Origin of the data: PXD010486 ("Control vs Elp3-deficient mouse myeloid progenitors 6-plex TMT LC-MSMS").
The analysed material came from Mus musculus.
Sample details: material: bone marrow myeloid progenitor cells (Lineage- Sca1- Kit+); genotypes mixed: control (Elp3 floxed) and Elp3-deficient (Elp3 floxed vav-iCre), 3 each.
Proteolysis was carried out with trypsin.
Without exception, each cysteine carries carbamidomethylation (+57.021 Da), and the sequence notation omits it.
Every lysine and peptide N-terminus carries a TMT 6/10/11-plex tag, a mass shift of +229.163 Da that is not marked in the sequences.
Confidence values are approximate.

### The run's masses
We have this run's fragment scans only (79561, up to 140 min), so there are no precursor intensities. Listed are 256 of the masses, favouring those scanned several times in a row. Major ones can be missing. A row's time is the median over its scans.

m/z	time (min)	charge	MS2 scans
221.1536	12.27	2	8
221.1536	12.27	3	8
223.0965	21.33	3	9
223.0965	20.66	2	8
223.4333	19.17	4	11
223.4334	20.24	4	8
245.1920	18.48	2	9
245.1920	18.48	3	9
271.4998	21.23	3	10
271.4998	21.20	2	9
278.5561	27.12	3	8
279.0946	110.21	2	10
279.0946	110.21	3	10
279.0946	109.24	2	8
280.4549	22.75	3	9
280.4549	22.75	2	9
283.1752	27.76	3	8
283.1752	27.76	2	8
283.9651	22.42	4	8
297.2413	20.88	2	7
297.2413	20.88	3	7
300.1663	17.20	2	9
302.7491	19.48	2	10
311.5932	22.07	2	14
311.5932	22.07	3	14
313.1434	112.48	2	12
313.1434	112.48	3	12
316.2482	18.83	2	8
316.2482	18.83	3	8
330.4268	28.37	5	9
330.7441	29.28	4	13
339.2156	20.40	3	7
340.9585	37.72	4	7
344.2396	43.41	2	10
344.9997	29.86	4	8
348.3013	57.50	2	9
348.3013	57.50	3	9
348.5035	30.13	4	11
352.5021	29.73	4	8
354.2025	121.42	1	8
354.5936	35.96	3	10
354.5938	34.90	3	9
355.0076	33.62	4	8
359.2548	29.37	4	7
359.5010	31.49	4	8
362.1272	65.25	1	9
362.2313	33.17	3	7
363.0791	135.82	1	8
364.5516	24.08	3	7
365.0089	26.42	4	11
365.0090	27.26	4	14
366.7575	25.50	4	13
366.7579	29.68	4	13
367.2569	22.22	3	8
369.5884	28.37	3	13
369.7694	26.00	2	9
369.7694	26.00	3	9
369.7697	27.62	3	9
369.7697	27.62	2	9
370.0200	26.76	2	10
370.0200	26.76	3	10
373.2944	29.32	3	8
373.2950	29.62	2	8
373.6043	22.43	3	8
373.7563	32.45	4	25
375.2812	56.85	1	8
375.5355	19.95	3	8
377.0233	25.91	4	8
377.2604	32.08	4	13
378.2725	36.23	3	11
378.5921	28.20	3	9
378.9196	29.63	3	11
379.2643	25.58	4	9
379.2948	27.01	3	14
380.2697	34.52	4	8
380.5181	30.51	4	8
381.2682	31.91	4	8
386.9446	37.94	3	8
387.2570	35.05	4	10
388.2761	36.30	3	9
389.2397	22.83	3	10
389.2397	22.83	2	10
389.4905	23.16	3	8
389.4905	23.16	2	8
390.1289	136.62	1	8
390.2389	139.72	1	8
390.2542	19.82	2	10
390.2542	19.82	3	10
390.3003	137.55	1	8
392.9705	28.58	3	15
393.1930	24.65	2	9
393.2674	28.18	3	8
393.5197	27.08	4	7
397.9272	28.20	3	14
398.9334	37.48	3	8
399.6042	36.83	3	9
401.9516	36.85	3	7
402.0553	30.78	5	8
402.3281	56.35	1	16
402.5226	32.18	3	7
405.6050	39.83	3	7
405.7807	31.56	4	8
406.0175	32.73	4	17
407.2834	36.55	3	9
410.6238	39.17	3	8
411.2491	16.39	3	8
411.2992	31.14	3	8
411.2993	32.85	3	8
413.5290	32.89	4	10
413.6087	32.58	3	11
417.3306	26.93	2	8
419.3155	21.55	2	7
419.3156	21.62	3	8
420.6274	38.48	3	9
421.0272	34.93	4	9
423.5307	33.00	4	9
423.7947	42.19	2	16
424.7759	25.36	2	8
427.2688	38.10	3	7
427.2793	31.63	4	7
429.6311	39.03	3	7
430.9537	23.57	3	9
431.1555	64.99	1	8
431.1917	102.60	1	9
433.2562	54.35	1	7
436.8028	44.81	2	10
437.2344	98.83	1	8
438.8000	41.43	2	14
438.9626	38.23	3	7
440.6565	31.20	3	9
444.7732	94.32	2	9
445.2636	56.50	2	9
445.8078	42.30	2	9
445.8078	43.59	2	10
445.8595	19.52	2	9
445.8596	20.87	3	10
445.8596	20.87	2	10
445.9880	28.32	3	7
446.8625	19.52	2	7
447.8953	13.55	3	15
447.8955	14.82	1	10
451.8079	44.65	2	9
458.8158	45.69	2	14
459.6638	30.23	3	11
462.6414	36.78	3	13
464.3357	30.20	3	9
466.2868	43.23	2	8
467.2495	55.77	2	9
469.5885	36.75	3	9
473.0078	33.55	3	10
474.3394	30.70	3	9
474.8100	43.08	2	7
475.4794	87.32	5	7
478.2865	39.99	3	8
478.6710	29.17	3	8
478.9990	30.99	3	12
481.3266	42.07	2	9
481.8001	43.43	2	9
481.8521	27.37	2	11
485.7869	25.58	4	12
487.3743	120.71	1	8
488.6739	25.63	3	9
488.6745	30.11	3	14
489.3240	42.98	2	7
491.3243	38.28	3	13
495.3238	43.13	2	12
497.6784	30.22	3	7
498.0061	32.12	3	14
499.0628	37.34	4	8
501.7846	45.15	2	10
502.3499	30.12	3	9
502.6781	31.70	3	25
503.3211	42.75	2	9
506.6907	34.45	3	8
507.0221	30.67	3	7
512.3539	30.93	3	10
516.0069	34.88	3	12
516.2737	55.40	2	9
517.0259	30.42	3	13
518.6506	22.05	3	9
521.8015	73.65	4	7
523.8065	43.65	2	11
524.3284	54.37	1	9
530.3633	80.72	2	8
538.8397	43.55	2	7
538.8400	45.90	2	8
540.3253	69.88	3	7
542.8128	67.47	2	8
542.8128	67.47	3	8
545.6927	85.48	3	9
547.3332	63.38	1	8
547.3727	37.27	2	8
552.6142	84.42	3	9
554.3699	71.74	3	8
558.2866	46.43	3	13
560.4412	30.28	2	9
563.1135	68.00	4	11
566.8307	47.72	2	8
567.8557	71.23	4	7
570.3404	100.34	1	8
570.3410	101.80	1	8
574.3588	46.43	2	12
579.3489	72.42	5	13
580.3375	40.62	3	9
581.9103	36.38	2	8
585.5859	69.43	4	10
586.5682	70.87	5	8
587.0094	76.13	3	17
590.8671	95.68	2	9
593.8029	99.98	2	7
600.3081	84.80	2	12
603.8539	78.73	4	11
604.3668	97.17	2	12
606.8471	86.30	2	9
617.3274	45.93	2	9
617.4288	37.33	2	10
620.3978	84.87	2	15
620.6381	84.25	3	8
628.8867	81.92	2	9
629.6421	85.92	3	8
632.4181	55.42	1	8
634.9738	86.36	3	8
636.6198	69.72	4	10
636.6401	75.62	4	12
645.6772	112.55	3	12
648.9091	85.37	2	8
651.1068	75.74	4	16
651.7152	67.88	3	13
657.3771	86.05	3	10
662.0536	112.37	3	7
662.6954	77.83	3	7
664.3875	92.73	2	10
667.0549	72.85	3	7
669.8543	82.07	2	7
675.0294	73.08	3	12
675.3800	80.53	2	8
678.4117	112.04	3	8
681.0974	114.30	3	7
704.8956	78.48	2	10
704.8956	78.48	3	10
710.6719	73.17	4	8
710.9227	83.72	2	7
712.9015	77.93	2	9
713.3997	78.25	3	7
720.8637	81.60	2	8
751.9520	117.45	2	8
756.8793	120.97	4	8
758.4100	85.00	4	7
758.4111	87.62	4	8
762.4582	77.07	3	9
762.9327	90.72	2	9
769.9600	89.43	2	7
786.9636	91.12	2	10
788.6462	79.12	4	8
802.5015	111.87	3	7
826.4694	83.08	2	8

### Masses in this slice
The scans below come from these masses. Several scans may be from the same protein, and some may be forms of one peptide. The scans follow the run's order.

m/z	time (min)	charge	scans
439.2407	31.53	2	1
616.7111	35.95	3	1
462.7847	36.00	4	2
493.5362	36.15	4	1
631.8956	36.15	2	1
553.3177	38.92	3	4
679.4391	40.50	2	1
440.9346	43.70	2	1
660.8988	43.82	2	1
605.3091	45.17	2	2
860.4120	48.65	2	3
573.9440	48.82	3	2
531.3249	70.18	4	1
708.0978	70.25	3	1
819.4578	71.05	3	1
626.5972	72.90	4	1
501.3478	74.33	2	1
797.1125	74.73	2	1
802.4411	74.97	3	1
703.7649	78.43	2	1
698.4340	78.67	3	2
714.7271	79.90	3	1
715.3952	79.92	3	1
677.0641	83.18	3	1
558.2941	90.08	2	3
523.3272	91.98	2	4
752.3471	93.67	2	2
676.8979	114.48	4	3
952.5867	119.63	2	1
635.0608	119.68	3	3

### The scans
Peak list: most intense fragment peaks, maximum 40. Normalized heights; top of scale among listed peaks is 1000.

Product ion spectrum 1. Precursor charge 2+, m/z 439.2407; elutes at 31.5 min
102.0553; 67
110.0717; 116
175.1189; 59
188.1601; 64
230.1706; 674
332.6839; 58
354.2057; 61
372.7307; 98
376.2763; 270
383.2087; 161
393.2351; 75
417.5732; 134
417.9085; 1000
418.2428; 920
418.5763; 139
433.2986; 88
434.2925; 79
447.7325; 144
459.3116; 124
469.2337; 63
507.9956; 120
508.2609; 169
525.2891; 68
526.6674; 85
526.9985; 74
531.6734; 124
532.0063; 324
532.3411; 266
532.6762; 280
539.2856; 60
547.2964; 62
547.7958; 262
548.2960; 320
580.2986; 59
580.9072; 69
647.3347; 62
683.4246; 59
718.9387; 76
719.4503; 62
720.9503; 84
Best candidate: no confident match

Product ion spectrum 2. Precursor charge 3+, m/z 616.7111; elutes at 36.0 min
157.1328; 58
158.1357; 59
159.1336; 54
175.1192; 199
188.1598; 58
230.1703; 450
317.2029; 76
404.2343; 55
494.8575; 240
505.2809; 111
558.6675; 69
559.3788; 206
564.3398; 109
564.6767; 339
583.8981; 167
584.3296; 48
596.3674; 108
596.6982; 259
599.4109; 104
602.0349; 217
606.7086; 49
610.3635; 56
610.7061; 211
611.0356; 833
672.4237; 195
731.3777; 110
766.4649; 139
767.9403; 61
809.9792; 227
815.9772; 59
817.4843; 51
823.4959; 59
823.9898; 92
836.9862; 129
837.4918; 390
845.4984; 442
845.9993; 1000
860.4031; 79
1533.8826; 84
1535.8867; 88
Best candidate: SSTPEEVKKR
Probability: 0.99
Protein: Cofilin-1 (Cfl1, P18760)
Explained peaks: {"y1": 175.1192, "y4²⁺": 494.8575, "y5²⁺": 559.3788, "y7²⁺": 672.4237, "y9²⁺": 766.4649, "b1": 317.2029, "b2": 404.2343, "b3": 505.2809, "b5": 731.3777, "b4-H2O": 584.3296, "precursor-H2O³⁺": 610.7061, "precursor-NH3³⁺": 611.0356, "whole tag": 230.1703}

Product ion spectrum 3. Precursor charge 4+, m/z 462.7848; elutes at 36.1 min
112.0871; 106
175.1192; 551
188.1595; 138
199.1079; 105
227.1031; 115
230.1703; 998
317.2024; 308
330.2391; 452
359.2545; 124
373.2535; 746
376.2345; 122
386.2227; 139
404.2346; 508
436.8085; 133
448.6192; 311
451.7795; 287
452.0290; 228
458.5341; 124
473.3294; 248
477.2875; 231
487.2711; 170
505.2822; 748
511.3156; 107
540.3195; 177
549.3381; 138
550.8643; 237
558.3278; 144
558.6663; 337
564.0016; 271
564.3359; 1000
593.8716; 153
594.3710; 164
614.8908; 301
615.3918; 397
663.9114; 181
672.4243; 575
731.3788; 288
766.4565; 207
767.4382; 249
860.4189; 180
Same neutral mass as scan 2, at another charge and at about the same time. The peaks in common include scan 2's b1, b2, b3, b5, y1 and y7²⁺.
Best candidate: SSTPEEVKKR
Probability: 0.99
Protein: Cofilin-1 (Cfl1, P18760)
Explained peaks: {"y1": 175.1192, "y4³⁺": 330.2391, "y5³⁺": 373.2535, "y7²⁺": 672.4243, "y7³⁺": 448.6192, "y9³⁺": 511.3156, "b1": 317.2024, "b2": 404.2346, "b3": 505.2822, "b5": 731.3788, "b6": 860.4189, "y3-NH3²⁺": 436.8085, "y5-NH3²⁺": 550.8643, "y6-H2O²⁺": 614.8908, "y7-NH3²⁺": 663.9114, "b2-H2O": 386.2227, "b3-H2O": 487.2711, "a3": 477.2875, "TP internal": 199.1079, "PE internal": 227.1031, "immonium R-NH3": 112.0871, "whole tag": 230.1703, "y6-H2O²⁺ M+1": 615.3918}

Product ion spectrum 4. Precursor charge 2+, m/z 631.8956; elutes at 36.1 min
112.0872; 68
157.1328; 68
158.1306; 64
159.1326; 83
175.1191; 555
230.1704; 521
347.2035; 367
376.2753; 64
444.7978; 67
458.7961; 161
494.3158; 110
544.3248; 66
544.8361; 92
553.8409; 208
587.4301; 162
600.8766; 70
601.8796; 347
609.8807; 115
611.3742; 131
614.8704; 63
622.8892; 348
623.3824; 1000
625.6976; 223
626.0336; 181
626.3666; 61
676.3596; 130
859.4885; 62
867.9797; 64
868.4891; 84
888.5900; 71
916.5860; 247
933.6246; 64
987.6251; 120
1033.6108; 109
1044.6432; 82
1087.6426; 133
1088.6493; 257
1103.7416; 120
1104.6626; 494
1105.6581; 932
Best candidate: KLSEATR
Probability: 0.70
Protein: COP9 signalosome complex subunit 1 (Gps1, Q99LD4), if the peptide is right
Explained peaks: {"y1": 175.1191, "y3": 347.2035, "y6": 676.3596, "b1": 587.4301, "b4": 916.5860, "b4²⁺": 458.7961, "b5": 987.6251, "b5²⁺": 494.3158, "b6²⁺": 544.8361, "a4": 888.5900, "precursor-H2O²⁺": 622.8892, "precursor-NH3²⁺": 623.3824, "immonium R-NH3": 112.0872, "whole tag": 230.1704}

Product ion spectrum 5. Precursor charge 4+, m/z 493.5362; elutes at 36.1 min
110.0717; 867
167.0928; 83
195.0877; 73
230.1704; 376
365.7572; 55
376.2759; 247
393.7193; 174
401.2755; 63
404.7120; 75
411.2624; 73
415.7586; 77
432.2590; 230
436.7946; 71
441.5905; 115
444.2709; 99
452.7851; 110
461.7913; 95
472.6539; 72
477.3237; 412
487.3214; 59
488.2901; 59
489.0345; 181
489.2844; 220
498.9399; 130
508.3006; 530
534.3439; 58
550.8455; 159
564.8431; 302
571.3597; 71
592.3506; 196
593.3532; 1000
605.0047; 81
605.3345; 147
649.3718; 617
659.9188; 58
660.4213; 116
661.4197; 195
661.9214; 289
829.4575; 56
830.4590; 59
Best candidate: NEKGQLGHGDTK
Probability: 0.99
Protein: Protein RCC2 (Rcc2, Q8BK67)
Explained peaks: {"y1": 376.2759, "y2": 477.3237, "y3": 592.3506, "y4": 649.3718, "y5²⁺": 393.7193, "b3²⁺": 415.7586, "b4²⁺": 444.2709, "b5²⁺": 508.3006, "b6²⁺": 564.8431, "b7²⁺": 593.3532, "b8³⁺": 441.5905, "b10³⁺": 498.9399, "precursor-H2O⁴⁺": 489.0345, "precursor-NH3⁴⁺": 489.2844, "GH-CO internal": 167.0928, "GH internal": 195.0877, "immonium H": 110.0717, "whole tag": 230.1704}

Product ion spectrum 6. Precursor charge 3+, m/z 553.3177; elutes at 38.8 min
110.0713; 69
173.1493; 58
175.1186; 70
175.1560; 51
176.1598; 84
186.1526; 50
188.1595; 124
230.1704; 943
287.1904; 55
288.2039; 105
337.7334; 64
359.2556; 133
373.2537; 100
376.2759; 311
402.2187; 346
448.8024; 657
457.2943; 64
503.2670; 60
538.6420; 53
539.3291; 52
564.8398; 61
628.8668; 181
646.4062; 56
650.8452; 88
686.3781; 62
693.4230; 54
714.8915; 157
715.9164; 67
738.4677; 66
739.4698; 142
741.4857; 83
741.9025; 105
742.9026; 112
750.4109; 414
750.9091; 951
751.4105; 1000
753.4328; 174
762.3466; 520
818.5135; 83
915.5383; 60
Best candidate: GDTSGDYKK
Probability: 0.99
Protein: Annexin A5 (Anxa5, P48036)
Explained peaks: {"y1": 376.2759, "y3²⁺": 448.8024, "y7²⁺": 628.8668, "y8²⁺": 686.3781, "b1": 287.1904, "b2": 402.2187, "b3": 503.2670, "b6": 762.3466, "whole tag": 230.1704}

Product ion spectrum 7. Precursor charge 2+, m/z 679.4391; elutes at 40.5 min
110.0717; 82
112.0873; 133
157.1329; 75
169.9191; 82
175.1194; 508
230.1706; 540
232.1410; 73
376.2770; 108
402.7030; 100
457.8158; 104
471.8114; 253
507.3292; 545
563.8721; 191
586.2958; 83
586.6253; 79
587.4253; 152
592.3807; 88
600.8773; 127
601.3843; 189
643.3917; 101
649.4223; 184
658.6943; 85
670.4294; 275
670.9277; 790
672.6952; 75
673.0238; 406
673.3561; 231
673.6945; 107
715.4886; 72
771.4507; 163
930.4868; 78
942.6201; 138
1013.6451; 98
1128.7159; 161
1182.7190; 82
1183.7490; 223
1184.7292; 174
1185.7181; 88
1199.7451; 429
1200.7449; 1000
Best candidate: KQAGVAIGR
Probability: 0.99
Protein: PHD finger-like domain-containing protein 5A (Phf5a, P83870)
Explained peaks: {"y1": 175.1194, "y2": 232.1410, "y7": 643.3917, "y8": 771.4507, "b1": 587.4253, "b2": 715.4886, "b5": 942.6201, "b5²⁺": 471.8114, "b6": 1013.6451, "b6²⁺": 507.3292, "b7²⁺": 563.8721, "b8": 1183.7490, "b8²⁺": 592.3807, "precursor-H2O²⁺": 670.4294, "precursor-NH3²⁺": 670.9277, "immonium R-NH3": 112.0873, "whole tag": 230.1706}

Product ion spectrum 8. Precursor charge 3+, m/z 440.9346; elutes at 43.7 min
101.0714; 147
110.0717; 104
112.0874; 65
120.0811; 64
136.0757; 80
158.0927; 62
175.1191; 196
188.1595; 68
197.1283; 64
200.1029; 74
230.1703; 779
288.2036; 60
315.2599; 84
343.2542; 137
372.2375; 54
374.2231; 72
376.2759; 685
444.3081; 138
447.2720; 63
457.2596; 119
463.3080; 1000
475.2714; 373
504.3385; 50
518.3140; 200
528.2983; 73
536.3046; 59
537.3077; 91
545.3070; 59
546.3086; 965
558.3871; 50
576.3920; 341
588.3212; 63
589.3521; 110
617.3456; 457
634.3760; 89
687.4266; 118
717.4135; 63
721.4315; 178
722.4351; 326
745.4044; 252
Best candidate: GSTAAQLSK
Probability: 0.99
Protein: Leukocyte elastase inhibitor A (Serpinb1a, Q9D154) (or a close relative)
Explained peaks: {"y1": 376.2759, "y2": 463.3080, "y3": 576.3920, "b2": 374.2231, "b3": 475.2714, "b4": 546.3086, "b5": 617.3456, "b6": 745.4044, "y3-H2O": 558.3871, "y4-NH3": 687.4266, "b3-H2O": 457.2596, "b4-H2O": 528.2983, "a3": 447.2720, "a4": 518.3140, "a5": 589.3521, "a6": 717.4135, "AQ internal": 200.1029, "immonium Q": 101.0714, "whole tag": 230.1703}

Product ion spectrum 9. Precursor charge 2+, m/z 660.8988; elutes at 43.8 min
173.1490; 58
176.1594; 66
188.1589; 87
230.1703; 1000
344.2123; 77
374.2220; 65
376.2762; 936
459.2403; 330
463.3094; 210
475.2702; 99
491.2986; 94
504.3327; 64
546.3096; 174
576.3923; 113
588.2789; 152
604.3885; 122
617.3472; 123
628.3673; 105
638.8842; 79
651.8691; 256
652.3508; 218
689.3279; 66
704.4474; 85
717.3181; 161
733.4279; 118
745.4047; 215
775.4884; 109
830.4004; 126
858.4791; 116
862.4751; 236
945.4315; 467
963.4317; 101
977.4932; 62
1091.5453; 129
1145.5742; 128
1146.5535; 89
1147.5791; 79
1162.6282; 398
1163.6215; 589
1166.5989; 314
The same neutral mass as scan 8, at another charge and at about the same time. Recurring here: scan 8's b2, b3, b4, b5, b6, y1, y2 and y3.
Best candidate: GSTAAQLSK
Probability: 0.99
Protein: Leukocyte elastase inhibitor A (Serpinb1a, Q9D154) (or a close relative)
Explained peaks: {"y1": 376.2762, "y2": 463.3094, "y3": 576.3923, "y4": 704.4474, "y5": 775.4884, "b2": 374.2220, "b3": 475.2702, "b4": 546.3096, "b5": 617.3472, "b6": 745.4047, "b7": 858.4791, "y4-NH3²⁺": 344.2123, "whole tag": 230.1703}

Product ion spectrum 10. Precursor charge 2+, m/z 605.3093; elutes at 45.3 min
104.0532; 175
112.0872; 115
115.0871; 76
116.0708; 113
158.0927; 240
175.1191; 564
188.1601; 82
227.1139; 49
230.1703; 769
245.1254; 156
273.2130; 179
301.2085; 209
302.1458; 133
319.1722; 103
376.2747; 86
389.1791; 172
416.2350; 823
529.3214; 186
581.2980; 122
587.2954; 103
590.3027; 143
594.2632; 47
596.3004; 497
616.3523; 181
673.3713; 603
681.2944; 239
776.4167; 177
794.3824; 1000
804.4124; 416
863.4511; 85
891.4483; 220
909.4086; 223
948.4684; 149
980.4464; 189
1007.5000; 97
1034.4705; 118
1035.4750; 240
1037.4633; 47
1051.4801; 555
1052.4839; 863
Best candidate: ADLSGMSGSR
Probability: 0.99
Protein: Leukocyte elastase inhibitor A (Serpinb1a, Q9D154) (or a close relative)
Explained peaks: {"y1": 175.1191, "y3": 319.1722, "y6": 594.2632, "y7": 681.2944, "y8": 794.3824, "y9": 909.4086, "b1": 301.2085, "b2": 416.2350, "b3": 529.3214, "b4": 616.3523, "b5": 673.3713, "b6": 804.4124, "b7": 891.4483, "b8": 948.4684, "y1-NH3": 158.0927, "y2-NH3": 245.1254, "y3-NH3": 302.1458, "y4-NH3": 389.1791, "a1": 273.2130, "a6": 776.4167, "a7": 863.4511, "precursor-H2O²⁺": 596.3004, "immonium M": 104.0532, "immonium R-NH3": 112.0872, "whole tag": 230.1703}

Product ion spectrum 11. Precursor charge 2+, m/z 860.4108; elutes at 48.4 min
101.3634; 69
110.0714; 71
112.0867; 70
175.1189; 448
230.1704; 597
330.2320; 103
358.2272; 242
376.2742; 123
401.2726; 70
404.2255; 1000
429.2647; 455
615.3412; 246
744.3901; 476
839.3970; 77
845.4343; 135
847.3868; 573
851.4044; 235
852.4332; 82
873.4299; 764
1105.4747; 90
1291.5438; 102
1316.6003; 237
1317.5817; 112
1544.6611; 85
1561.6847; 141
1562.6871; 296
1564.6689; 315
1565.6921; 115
Best candidate: GAAWEEPSSGN[Deamidated]GTAR
Probability: 0.99
Protein: Protein RCC2 (Rcc2, Q8BK67)
Explained peaks: {"y1": 175.1189, "y4": 404.2255, "y9": 847.3868, "y11": 1105.4747, "y12": 1291.5438, "b2": 358.2272, "b3": 429.2647, "b4": 615.3412, "b5": 744.3901, "b6": 873.4299, "b11": 1316.6003, "a2": 330.2320, "a3": 401.2726, "a6": 845.4343, "precursor-H2O²⁺": 851.4044, "immonium R-NH3": 112.0867, "whole tag": 230.1704}

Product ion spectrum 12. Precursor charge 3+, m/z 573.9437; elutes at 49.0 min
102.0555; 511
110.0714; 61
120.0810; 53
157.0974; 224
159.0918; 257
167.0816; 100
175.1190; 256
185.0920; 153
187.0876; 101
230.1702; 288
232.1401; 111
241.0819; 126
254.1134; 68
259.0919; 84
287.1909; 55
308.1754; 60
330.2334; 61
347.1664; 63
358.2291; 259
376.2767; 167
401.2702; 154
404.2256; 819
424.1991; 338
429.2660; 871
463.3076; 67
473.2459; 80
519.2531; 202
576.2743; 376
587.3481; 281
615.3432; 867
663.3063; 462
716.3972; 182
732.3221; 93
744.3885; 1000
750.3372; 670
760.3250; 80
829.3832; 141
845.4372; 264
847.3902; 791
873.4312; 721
Same neutral mass as scan 11, at another charge. Recurring here: scan 11's b2, b3, b4, b5, b6, y1, y4 and y9.
Best candidate: GAAWEEPSSGN[Deamidated]GTAR
Probability: 0.99
Protein: Protein RCC2 (Rcc2, Q8BK67)
Explained peaks: {"y1": 175.1190, "y4": 404.2256, "y5": 519.2531, "y6": 576.2743, "y7": 663.3063, "y8": 750.3372, "y9": 847.3902, "y9²⁺": 424.1991, "b1": 287.1909, "b2": 358.2291, "b3": 429.2660, "b4": 615.3432, "b5": 744.3885, "b6": 873.4312, "y8-H2O": 732.3221, "y9-H2O": 829.3832, "a2": 330.2334, "a3": 401.2702, "a4": 587.3481, "a5": 716.3972, "a6": 845.4372, "PS-CO internal": 157.0974, "PS-H2O internal": 167.0816, "PS internal": 185.0920, "EE-H2O internal": 241.0819, "EE internal": 259.0919, "immonium E": 102.0555, "immonium W": 159.0918, "whole tag": 230.1702}

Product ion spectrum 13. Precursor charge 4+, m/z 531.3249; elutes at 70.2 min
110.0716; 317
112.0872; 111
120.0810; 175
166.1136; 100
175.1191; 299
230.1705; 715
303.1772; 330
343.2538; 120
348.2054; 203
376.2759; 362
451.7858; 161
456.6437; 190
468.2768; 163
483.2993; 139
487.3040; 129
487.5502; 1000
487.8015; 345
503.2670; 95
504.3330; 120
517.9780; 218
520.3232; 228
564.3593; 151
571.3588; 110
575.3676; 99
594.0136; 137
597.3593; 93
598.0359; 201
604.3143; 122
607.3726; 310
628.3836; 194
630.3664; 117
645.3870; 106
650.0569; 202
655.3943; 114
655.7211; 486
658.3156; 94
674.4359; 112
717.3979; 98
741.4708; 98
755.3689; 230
Best candidate: IVEGILKRPPEEQR
Probability: 0.99
Protein: Elongin-B (Elob, P62869)
Explained peaks: {"y1": 175.1191, "y2": 303.1772, "y5": 658.3156, "y6": 755.3689, "y11³⁺": 517.9780, "y13³⁺": 594.0136, "b1": 343.2538, "b4": 628.3836, "b5": 741.4708, "b8³⁺": 456.6437, "b11³⁺": 564.3593, "b12³⁺": 607.3726, "b13³⁺": 650.0569, "immonium R-NH3": 112.0872, "whole tag": 230.1705}

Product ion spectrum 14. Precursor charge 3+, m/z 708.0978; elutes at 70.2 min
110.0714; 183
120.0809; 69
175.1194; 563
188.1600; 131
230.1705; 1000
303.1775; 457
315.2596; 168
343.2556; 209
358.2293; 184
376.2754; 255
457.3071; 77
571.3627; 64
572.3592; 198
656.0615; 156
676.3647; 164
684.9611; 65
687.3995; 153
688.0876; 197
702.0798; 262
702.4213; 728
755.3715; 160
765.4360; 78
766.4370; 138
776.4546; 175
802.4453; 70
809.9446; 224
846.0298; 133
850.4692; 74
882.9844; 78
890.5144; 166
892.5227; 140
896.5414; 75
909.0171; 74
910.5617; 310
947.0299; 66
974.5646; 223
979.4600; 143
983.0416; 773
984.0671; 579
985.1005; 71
The same neutral mass as scan 13, at another charge and at about the same time. The peaks in common include scan 13's b1, y1, y2 and y6.
Best candidate: IVEGILKRPPEEQR
Probability: 0.90
Protein: Elongin-B (Elob, P62869)
Explained peaks: {"y1": 175.1194, "y2": 303.1775, "y6": 755.3715, "y11²⁺": 776.4546, "y13²⁺": 890.5144, "b1": 343.2556, "b3": 571.3627, "b11²⁺": 846.0298, "b12²⁺": 910.5617, "a1": 315.2596, "precursor-H2O³⁺": 702.0798, "precursor-NH3³⁺": 702.4213, "whole tag": 230.1705}

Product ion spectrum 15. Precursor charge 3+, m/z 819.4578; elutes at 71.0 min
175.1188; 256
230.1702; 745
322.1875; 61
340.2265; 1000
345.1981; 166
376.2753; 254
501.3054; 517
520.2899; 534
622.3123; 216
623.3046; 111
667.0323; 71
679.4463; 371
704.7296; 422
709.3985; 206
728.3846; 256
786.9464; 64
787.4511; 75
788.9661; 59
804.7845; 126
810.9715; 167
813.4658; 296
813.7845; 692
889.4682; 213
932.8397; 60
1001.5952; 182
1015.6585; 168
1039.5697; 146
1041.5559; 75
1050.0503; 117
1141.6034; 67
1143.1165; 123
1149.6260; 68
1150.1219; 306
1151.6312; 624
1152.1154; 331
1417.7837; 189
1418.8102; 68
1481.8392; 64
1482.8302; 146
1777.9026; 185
Best candidate: DLAKDITSDTSGDFRK
Probability: 0.90
Protein: Annexin A1 (Anxa1, P10107)
Explained peaks: {"y1": 376.2753, "y3": 679.4463, "y3²⁺": 340.2265, "y7": 1039.5697, "y7²⁺": 520.2899, "y11²⁺": 728.3846, "y14³⁺": 667.0323, "y15³⁺": 704.7296, "b1": 345.1981, "b5": 1001.5952, "b5²⁺": 501.3054, "b9": 1417.7837, "b9²⁺": 709.3985, "b13": 1777.9026, "b13²⁺": 889.4682, "precursor-H2O³⁺": 813.4658, "precursor-NH3³⁺": 813.7845, "whole tag": 230.1702}

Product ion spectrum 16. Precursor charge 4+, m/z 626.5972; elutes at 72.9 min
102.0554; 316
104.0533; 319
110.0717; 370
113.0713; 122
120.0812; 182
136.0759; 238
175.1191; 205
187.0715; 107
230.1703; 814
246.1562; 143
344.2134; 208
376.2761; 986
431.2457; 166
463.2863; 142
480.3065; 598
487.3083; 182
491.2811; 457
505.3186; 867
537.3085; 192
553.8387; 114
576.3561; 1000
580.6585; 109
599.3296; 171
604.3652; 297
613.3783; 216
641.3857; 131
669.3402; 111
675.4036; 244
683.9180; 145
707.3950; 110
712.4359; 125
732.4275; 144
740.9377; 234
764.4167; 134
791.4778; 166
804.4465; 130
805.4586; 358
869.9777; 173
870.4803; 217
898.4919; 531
Best candidate: RKTDFFIGGEEGMAEK with an M+1 precursor
Probability: 0.99
Protein: Nuclear migration protein nudC (Nudc, O35685)
Explained peaks: {"y1": 376.2761, "y2": 505.3186, "y3": 576.3561, "y4": 707.3950, "y5": 764.4167, "b4²⁺": 480.3065, "b5²⁺": 553.8387, "b7²⁺": 683.9180, "b9²⁺": 740.9377, "b10²⁺": 805.4586, "b10³⁺": 537.3085, "b11²⁺": 869.9777, "b12²⁺": 898.4919, "b12³⁺": 599.3296, "y2-H2O": 487.3083, "b7-NH3²⁺": 675.4036, "b9-NH3²⁺": 732.4275, "GE internal": 187.0715, "immonium E": 102.0554, "immonium M": 104.0533, "immonium F": 120.0812, "whole tag": 230.1703, "b11²⁺ M+1": 870.4803}

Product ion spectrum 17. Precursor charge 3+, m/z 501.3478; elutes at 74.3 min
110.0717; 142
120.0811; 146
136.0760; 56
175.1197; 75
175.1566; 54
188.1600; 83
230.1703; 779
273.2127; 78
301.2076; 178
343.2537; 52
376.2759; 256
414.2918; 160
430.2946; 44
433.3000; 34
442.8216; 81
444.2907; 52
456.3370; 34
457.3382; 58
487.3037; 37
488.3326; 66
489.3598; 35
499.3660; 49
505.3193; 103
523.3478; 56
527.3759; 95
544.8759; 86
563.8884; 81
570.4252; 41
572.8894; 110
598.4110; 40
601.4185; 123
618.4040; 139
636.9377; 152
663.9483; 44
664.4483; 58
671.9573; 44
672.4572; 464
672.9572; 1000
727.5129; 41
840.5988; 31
Best candidate: ALLKLEK
Probability: 0.99
Protein: COP9 signalosome complex subunit 1 (Gps1, Q99LD4)
Explained peaks: {"y1": 376.2759, "y2": 505.3193, "y3": 618.4040, "y4²⁺": 488.3326, "y5²⁺": 544.8759, "y6²⁺": 601.4185, "b1": 301.2076, "b2": 414.2918, "b3": 527.3759, "b4²⁺": 442.8216, "b5²⁺": 499.3660, "b6²⁺": 563.8884, "y2-H2O": 487.3037, "a1": 273.2127, "whole tag": 230.1703}

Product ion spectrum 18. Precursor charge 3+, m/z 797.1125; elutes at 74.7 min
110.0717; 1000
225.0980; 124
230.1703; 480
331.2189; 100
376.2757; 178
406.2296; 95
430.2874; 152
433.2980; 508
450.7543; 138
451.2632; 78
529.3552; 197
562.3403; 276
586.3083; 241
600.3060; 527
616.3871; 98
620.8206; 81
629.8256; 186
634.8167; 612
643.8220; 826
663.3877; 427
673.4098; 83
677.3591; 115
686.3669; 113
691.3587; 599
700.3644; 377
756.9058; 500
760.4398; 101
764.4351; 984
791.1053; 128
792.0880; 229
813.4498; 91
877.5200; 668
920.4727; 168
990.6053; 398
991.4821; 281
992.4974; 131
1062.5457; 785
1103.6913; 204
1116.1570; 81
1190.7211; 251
Best candidate: TVVSGSCAAHSLLITTEGK
Probability: 0.99
Protein: Protein RCC2 (Rcc2, Q8BK67)
Explained peaks: {"y1": 376.2757, "y2": 433.2980, "y3": 562.3403, "y4": 663.3877, "y5": 764.4351, "y6": 877.5200, "y7": 990.6053, "y8": 1103.6913, "y9": 1190.7211, "b1": 331.2189, "b2": 430.2874, "b3": 529.3552, "b4": 616.3871, "b5": 673.4098, "b6": 760.4398, "b7": 920.4727, "b9": 1062.5457, "b10²⁺": 600.3060, "b11²⁺": 643.8220, "b12²⁺": 700.3644, "b13²⁺": 756.9058, "b14²⁺": 813.4498, "b11-H2O²⁺": 634.8167, "b12-H2O²⁺": 691.3587, "precursor-H2O³⁺": 791.1053, "HS internal": 225.0980, "HSLL internal": 451.2632, "immonium H": 110.0717, "whole tag": 230.1703}

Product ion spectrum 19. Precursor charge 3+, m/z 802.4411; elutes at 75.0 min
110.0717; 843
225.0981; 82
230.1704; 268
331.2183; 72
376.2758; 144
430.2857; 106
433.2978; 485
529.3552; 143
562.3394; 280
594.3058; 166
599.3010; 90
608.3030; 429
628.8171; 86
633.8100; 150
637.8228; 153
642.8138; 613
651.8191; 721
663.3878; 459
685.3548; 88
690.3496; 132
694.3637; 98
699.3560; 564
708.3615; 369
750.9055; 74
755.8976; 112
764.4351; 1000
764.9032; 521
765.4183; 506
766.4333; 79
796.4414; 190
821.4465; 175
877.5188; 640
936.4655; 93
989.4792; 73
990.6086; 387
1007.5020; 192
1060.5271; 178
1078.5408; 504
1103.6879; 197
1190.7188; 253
Best candidate: no peptide assigned

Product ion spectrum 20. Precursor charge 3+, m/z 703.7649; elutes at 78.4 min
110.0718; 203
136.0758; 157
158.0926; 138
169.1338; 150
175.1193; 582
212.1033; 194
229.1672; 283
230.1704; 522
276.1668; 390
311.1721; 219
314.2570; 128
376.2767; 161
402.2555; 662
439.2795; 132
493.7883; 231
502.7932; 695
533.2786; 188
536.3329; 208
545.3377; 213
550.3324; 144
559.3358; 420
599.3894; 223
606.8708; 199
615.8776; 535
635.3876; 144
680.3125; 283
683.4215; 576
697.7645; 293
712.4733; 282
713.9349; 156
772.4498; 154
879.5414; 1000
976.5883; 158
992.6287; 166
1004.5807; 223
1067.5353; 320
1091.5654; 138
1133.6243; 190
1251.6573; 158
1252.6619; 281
Best candidate: unidentified

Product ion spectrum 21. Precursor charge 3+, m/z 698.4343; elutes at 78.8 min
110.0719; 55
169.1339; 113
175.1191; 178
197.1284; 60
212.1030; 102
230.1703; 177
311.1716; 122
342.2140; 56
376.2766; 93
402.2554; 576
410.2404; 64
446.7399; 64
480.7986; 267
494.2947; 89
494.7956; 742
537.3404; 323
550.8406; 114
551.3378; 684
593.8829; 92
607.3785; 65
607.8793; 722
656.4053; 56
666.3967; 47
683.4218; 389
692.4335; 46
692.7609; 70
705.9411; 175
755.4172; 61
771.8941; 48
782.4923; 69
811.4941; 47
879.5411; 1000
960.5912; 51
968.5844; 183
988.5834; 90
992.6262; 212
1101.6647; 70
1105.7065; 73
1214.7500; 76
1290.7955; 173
Best candidate: TKDGQILPVPNVVVR
Probability: 0.99
Protein: Protein RCC2 (Rcc2, Q8BK67)
Explained peaks: {"y1": 175.1191, "y6": 683.4218, "y6²⁺": 342.2140, "y7": 782.4923, "y8": 879.5411, "y9": 992.6262, "y10": 1105.7065, "y12": 1290.7955, "b3²⁺": 402.2554, "b5": 988.5834, "b5²⁺": 494.7956, "b6": 1101.6647, "b6²⁺": 551.3378, "b7": 1214.7500, "b7²⁺": 607.8793, "b8²⁺": 656.4053, "b9²⁺": 705.9411, "b11²⁺": 811.4941, "y6-NH3": 666.3967, "a5": 960.5912, "precursor-H2O³⁺": 692.4335, "precursor-NH3³⁺": 692.7609, "PV-CO internal": 169.1339, "PV internal": 197.1284, "PN internal": 212.1030, "VPN internal": 311.1716, "VPNV internal": 410.2404, "whole tag": 230.1703}

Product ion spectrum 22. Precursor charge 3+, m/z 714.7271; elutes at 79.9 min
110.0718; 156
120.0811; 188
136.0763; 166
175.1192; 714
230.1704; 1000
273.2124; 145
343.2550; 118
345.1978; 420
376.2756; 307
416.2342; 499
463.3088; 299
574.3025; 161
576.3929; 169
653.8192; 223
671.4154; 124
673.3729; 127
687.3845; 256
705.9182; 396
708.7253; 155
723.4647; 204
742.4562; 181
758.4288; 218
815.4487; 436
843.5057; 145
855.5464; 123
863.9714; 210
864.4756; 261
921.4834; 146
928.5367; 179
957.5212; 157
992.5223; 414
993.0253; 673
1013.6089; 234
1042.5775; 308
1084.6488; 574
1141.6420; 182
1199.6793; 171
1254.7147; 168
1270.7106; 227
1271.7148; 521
Best candidate: ADLSGMSGSRDLFISK
Probability: 0.99
Protein: Leukocyte elastase inhibitor A (Serpinb1a, Q9D154) (or a close relative)
Explained peaks: {"y1": 376.2756, "y2": 463.3088, "y3": 576.3929, "y4": 723.4647, "y14²⁺": 863.9714, "y15²⁺": 921.4834, "b2": 416.2342, "b5": 673.3729, "b11²⁺": 653.8192, "a1": 273.2124, "precursor-H2O³⁺": 708.7253, "immonium F": 120.0811, "whole tag": 230.1704, "y14²⁺ M+1": 864.4756}

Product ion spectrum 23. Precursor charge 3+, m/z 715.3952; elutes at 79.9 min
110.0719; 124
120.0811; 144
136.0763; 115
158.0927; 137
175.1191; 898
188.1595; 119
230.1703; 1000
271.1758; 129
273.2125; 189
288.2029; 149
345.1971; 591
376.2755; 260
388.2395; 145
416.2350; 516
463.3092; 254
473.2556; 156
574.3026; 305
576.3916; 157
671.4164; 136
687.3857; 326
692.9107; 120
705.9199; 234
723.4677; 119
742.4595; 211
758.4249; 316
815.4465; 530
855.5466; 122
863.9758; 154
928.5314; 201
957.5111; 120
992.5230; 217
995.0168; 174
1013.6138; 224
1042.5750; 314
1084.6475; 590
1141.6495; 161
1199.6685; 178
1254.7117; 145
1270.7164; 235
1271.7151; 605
Best candidate: ADLSGMSGSRDLFISK with an M+2 precursor
Probability: 0.85
Protein: Leukocyte elastase inhibitor A (Serpinb1a, Q9D154) (or a close relative)
Explained peaks: {"y1": 376.2755, "y2": 463.3092, "y3": 576.3916, "y4": 723.4677, "y14²⁺": 863.9758, "b2": 416.2350, "a1": 273.2125, "a2": 388.2395, "immonium F": 120.0811, "whole tag": 230.1703}

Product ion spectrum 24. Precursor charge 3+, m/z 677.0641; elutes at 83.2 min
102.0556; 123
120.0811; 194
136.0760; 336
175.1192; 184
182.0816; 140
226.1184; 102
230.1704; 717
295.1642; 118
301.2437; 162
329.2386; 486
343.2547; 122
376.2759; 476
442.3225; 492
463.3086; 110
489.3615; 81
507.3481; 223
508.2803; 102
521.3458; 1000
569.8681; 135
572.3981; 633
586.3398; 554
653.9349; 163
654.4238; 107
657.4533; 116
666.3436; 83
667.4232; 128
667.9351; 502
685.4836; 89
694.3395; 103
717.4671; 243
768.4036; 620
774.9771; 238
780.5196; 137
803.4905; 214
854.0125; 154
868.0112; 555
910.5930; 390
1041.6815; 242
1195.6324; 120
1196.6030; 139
Best candidate: VGLKGQPPVVDGELY
Probability: 0.98
Protein: Nuclear migration protein nudC (Nudc, O35685)
Explained peaks: {"y1": 182.0816, "y2": 295.1642, "b1": 329.2386, "b6": 1041.6815, "b6²⁺": 521.3458, "b7²⁺": 569.8681, "b9²⁺": 667.9351, "b10²⁺": 717.4671, "b11²⁺": 774.9771, "b12²⁺": 803.4905, "b13²⁺": 868.0112, "a1": 301.2437, "QP internal": 226.1184, "PPVVD internal": 508.2803, "immonium E": 102.0556, "immonium Y": 136.0760, "whole tag": 230.1704}

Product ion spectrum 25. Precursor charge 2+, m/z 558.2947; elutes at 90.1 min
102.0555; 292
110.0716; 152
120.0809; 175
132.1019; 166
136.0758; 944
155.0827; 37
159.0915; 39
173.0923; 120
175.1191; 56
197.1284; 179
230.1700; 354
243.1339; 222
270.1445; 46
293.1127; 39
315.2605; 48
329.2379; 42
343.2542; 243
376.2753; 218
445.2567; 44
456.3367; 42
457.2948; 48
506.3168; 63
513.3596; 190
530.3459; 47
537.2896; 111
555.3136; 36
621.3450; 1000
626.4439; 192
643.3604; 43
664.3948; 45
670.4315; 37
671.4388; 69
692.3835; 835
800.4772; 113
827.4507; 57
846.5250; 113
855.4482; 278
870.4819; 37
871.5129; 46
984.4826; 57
Best candidate: LYDAYEL
Probability: 0.98
Protein: Annexin A5 (Anxa5, P48036)
Explained peaks: {"y1": 132.1019, "b1": 343.2542, "b2": 506.3168, "b3": 621.3450, "b4": 692.3835, "b5": 855.4482, "b6": 984.4826, "y2-H2O": 243.1339, "a1": 315.2605, "a5": 827.4507, "YE internal": 293.1127, "immonium E": 102.0555, "immonium Y": 136.0758, "whole tag": 230.1700}

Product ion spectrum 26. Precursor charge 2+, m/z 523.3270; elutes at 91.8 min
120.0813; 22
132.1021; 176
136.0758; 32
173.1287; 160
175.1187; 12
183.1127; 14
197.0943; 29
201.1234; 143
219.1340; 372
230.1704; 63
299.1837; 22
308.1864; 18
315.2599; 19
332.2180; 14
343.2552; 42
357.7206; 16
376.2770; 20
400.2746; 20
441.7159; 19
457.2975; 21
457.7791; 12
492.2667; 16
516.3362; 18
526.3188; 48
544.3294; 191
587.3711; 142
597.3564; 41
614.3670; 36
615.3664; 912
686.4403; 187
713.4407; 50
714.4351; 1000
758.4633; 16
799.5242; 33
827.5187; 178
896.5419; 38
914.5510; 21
Best candidate: LGGSAVISL
Probability: 0.99
Protein: Cofilin-1 (Cfl1, P18760)
Explained peaks: {"y1": 132.1021, "y2": 219.1340, "y3": 332.2180, "b1": 343.2552, "b2": 400.2746, "b3": 457.2975, "b4": 544.3294, "b5": 615.3664, "b6": 714.4351, "b7": 827.5187, "b8": 914.5510, "y2-H2O": 201.1234, "b4-H2O": 526.3188, "b5-H2O": 597.3564, "b8-H2O": 896.5419, "a1": 315.2599, "a4": 516.3362, "a5": 587.3711, "a6": 686.4403, "a7": 799.5242, "whole tag": 230.1704}

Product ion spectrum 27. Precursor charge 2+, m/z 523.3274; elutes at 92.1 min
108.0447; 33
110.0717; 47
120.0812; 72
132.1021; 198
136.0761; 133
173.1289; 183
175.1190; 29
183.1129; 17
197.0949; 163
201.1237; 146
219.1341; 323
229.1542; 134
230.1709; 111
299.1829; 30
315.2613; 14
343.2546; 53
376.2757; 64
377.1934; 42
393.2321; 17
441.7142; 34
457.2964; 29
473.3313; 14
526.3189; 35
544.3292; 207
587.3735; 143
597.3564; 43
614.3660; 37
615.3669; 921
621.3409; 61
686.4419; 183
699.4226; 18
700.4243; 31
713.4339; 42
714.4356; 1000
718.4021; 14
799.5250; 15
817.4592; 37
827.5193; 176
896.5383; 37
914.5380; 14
Same precursor as scan 26 and at about the same time. Recurring here: that scan's b1, b3, b4, b5, b6, b7, y1 and y2.
Best candidate: LGGSAVISL
Probability: 0.99
Protein: Cofilin-1 (Cfl1, P18760)
Explained peaks: {"y1": 132.1021, "y2": 219.1341, "b1": 343.2546, "b3": 457.2964, "b4": 544.3292, "b5": 615.3669, "b6": 714.4356, "b7": 827.5193, "y2-H2O": 201.1237, "b4-H2O": 526.3189, "b5-H2O": 597.3564, "b8-H2O": 896.5383, "a1": 315.2613, "a5": 587.3735, "a6": 686.4419, "a7": 799.5250, "whole tag": 230.1709}

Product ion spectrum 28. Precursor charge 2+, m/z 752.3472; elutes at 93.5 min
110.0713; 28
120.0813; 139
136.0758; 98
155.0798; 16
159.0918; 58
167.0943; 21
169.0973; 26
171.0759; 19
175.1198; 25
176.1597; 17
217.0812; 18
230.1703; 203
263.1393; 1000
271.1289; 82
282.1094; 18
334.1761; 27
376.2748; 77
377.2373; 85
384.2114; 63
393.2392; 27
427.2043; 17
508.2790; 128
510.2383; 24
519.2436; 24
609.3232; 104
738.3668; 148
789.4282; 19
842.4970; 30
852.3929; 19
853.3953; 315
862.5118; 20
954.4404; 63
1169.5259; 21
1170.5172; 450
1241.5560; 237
Best candidate: FMTEDTTDAPF
Probability: 0.99
Protein: Leukocyte elastase inhibitor A (Serpinb1a, Q9D154)
Explained peaks: {"y2": 263.1393, "y3": 334.1761, "b1": 377.2373, "b2": 508.2790, "b3": 609.3232, "b4": 738.3668, "b5": 853.3953, "b6": 954.4404, "b8": 1170.5172, "b9": 1241.5560, "AP internal": 169.0973, "DT internal": 217.0812, "immonium F": 120.0813, "whole tag": 230.1703}

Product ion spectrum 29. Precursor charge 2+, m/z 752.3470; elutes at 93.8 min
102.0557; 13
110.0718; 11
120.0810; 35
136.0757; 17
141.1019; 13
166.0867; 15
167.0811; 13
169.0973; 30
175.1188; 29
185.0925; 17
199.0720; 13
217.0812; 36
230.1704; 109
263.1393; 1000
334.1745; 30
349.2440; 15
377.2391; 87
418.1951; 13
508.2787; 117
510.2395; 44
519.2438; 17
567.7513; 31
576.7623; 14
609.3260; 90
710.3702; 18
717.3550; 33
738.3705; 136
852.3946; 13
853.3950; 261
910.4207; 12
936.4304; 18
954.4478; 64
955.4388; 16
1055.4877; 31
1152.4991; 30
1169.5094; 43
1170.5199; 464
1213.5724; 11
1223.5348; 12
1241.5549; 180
Same precursor as scan 28 and at about the same time. The peaks in common include that scan's b3, b4, b5, b6, b8, b9, y2 and y3.
Best candidate: FMTEDTTDAPF
Probability: 0.99
Protein: Leukocyte elastase inhibitor A (Serpinb1a, Q9D154)
Explained peaks: {"y1": 166.0867, "y2": 263.1393, "y3": 334.1745, "b1": 377.2391, "b2": 508.2787, "b3": 609.3260, "b4": 738.3705, "b5": 853.3950, "b6": 954.4478, "b7": 1055.4877, "b8": 1170.5199, "b9": 1241.5549, "b6-H2O": 936.4304, "b8-H2O": 1152.4991, "b9-H2O": 1223.5348, "a1": 349.2440, "a4": 710.3702, "AP-CO internal": 141.1019, "AP internal": 169.0973, "DT-H2O internal": 199.0720, "DT internal": 217.0812, "immonium E": 102.0557, "immonium F": 120.0810, "whole tag": 230.1704}

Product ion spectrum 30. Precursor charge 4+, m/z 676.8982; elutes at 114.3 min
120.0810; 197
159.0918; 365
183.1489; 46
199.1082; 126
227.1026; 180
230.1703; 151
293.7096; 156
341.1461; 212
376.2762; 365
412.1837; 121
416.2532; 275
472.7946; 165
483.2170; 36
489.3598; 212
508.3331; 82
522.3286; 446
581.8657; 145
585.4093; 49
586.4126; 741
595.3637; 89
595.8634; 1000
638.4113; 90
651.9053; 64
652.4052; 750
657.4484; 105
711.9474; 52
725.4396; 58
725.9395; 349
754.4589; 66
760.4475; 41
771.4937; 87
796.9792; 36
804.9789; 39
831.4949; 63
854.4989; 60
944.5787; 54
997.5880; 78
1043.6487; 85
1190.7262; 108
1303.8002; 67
Best candidate: KEDLVFIFWAPENAPLK
Probability: 0.99
Protein: Cofilin-1 (Cfl1, P18760)
Explained peaks: {"y1": 376.2762, "y2": 489.3598, "y3": 586.4126, "y3²⁺": 293.7096, "y4": 657.4484, "y5": 771.4937, "y7": 997.5880, "b3": 831.4949, "b3²⁺": 416.2532, "b4": 944.5787, "b4²⁺": 472.7946, "b5": 1043.6487, "b5²⁺": 522.3286, "b6": 1190.7262, "b6²⁺": 595.8634, "b7": 1303.8002, "b7²⁺": 652.4052, "b8²⁺": 725.9395, "b10²⁺": 854.4989, "y5-NH3": 754.4589, "PE-CO internal": 199.1082, "PE internal": 227.1026, "PEN internal": 341.1461, "APEN internal": 412.1837, "immonium F": 120.0810, "immonium W": 159.0918, "whole tag": 230.1703}

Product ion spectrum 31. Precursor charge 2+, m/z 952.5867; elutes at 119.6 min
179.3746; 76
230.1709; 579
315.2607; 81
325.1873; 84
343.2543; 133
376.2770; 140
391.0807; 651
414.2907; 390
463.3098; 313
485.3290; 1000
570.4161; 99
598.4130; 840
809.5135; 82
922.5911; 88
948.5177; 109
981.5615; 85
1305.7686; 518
Best candidate: LAALPNIYELISK with an M+1 precursor
Probability: 0.99
Protein: DNA replication licensing factor MCM5 (Mcm5, P49718)
Explained peaks: {"y1": 376.2770, "y2": 463.3098, "y9": 1305.7686, "b1": 343.2543, "b2": 414.2907, "b3": 485.3290, "b4": 598.4130, "b6": 809.5135, "b7": 922.5911, "a1": 315.2607, "a4": 570.4161, "LPN internal": 325.1873, "whole tag": 230.1709}

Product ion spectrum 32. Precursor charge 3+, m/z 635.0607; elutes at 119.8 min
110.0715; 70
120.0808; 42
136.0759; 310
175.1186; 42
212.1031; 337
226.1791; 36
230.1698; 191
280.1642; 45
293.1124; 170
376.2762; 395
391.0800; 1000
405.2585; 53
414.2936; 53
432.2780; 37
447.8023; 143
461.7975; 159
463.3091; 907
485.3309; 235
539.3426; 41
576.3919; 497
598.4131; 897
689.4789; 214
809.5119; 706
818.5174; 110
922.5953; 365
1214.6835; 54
Best candidate: LAALPNIYELISK
Probability: 0.99
Protein: DNA replication licensing factor MCM5 (Mcm5, P49718)
Explained peaks: {"y1": 376.2762, "y2": 463.3091, "y3": 576.3919, "y4": 689.4789, "y5": 818.5174, "b2": 414.2936, "b3": 485.3309, "b4": 598.4131, "b6": 809.5119, "b7": 922.5953, "PN internal": 212.1031, "YE internal": 293.1124, "immonium Y": 136.0759, "whole tag": 230.1698}

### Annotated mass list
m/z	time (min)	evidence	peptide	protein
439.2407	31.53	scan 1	unknown	-
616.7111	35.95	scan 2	SSTPEEVKKR	Cfl1
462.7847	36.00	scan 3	SSTPEEVKKR	Cfl1
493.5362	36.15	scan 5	NEKGQLGHGDTK	Rcc2
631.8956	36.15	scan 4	KLSEATR (uncertain)	Gps1, if the peptide is right
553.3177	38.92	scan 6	GDTSGDYKK	Anxa5
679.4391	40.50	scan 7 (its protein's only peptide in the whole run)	KQAGVAIGR	Phf5a (rests on one peptide)
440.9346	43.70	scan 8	GSTAAQLSK	Serpinb1a (or a close relative)
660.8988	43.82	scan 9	GSTAAQLSK	Serpinb1a (or a close relative)
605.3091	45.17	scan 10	ADLSGMSGSR	Serpinb1a (or a close relative)
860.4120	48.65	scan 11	GAAWEEPSSGN[Deamidated]GTAR	Rcc2
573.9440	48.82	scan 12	GAAWEEPSSGN[Deamidated]GTAR	Rcc2
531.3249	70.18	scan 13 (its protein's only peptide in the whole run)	IVEGILKRPPEEQR	Elob (rests on one peptide)
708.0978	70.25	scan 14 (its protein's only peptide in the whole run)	IVEGILKRPPEEQR	Elob (rests on one peptide)
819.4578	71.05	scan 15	DLAKDITSDTSGDFRK	Anxa1
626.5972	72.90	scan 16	RKTDFFIGGEEGMAEK with an M+1 precursor	Nudc
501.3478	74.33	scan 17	ALLKLEK	Gps1
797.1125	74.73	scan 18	TVVSGSCAAHSLLITTEGK	Rcc2
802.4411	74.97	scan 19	unknown	-
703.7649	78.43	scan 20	unknown	-
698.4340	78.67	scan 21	TKDGQILPVPNVVVR	Rcc2
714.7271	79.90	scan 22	ADLSGMSGSRDLFISK	Serpinb1a (or a close relative)
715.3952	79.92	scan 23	ADLSGMSGSRDLFISK with an M+2 precursor	Serpinb1a (or a close relative)
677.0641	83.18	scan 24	VGLKGQPPVVDGELY	Nudc
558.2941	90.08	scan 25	LYDAYEL	Anxa5
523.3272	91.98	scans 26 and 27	LGGSAVISL	Cfl1
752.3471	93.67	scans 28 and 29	FMTEDTTDAPF	Serpinb1a
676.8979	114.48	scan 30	KEDLVFIFWAPENAPLK	Cfl1
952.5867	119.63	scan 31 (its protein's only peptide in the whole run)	LAALPNIYELISK with an M+1 precursor	Mcm5 (rests on one peptide)
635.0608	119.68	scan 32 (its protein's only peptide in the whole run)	LAALPNIYELISK	Mcm5 (rests on one peptide)

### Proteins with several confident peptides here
- Scans 2, 3, 26, 27 and 30: 3 peptides of Cofilin-1 (Cfl1, P18760). These scans cover residues 23-32, 96-112 and 153-161 of its 166 residues.
- Scans 5, 11, 12, 18 and 21: 4 peptides of Protein RCC2 (Rcc2, Q8BK67). These scans cover residues 6-20, 150-168, 175-186 and 317-331 of its 520 residues.
- Scans 6 and 25: 2 peptides of Annexin A5 (Anxa5, P48036). These scans cover residues 88-94 and 300-308 of its 319 residues.
- Scans 8, 9, 10, 22, 23, 28 and 29: 4 peptides of Leukocyte elastase inhibitor A (Serpinb1a, Q9D154). These scans cover residues 48-56, 175-185 and 302-317 of its 379 residues. 3 of the peptides could also come from a close relative.
- Scans 16 and 24: 2 peptides of Nuclear migration protein nudC (Nudc, O35685). These scans cover residues 38-53 and 210-224 of its 332 residues.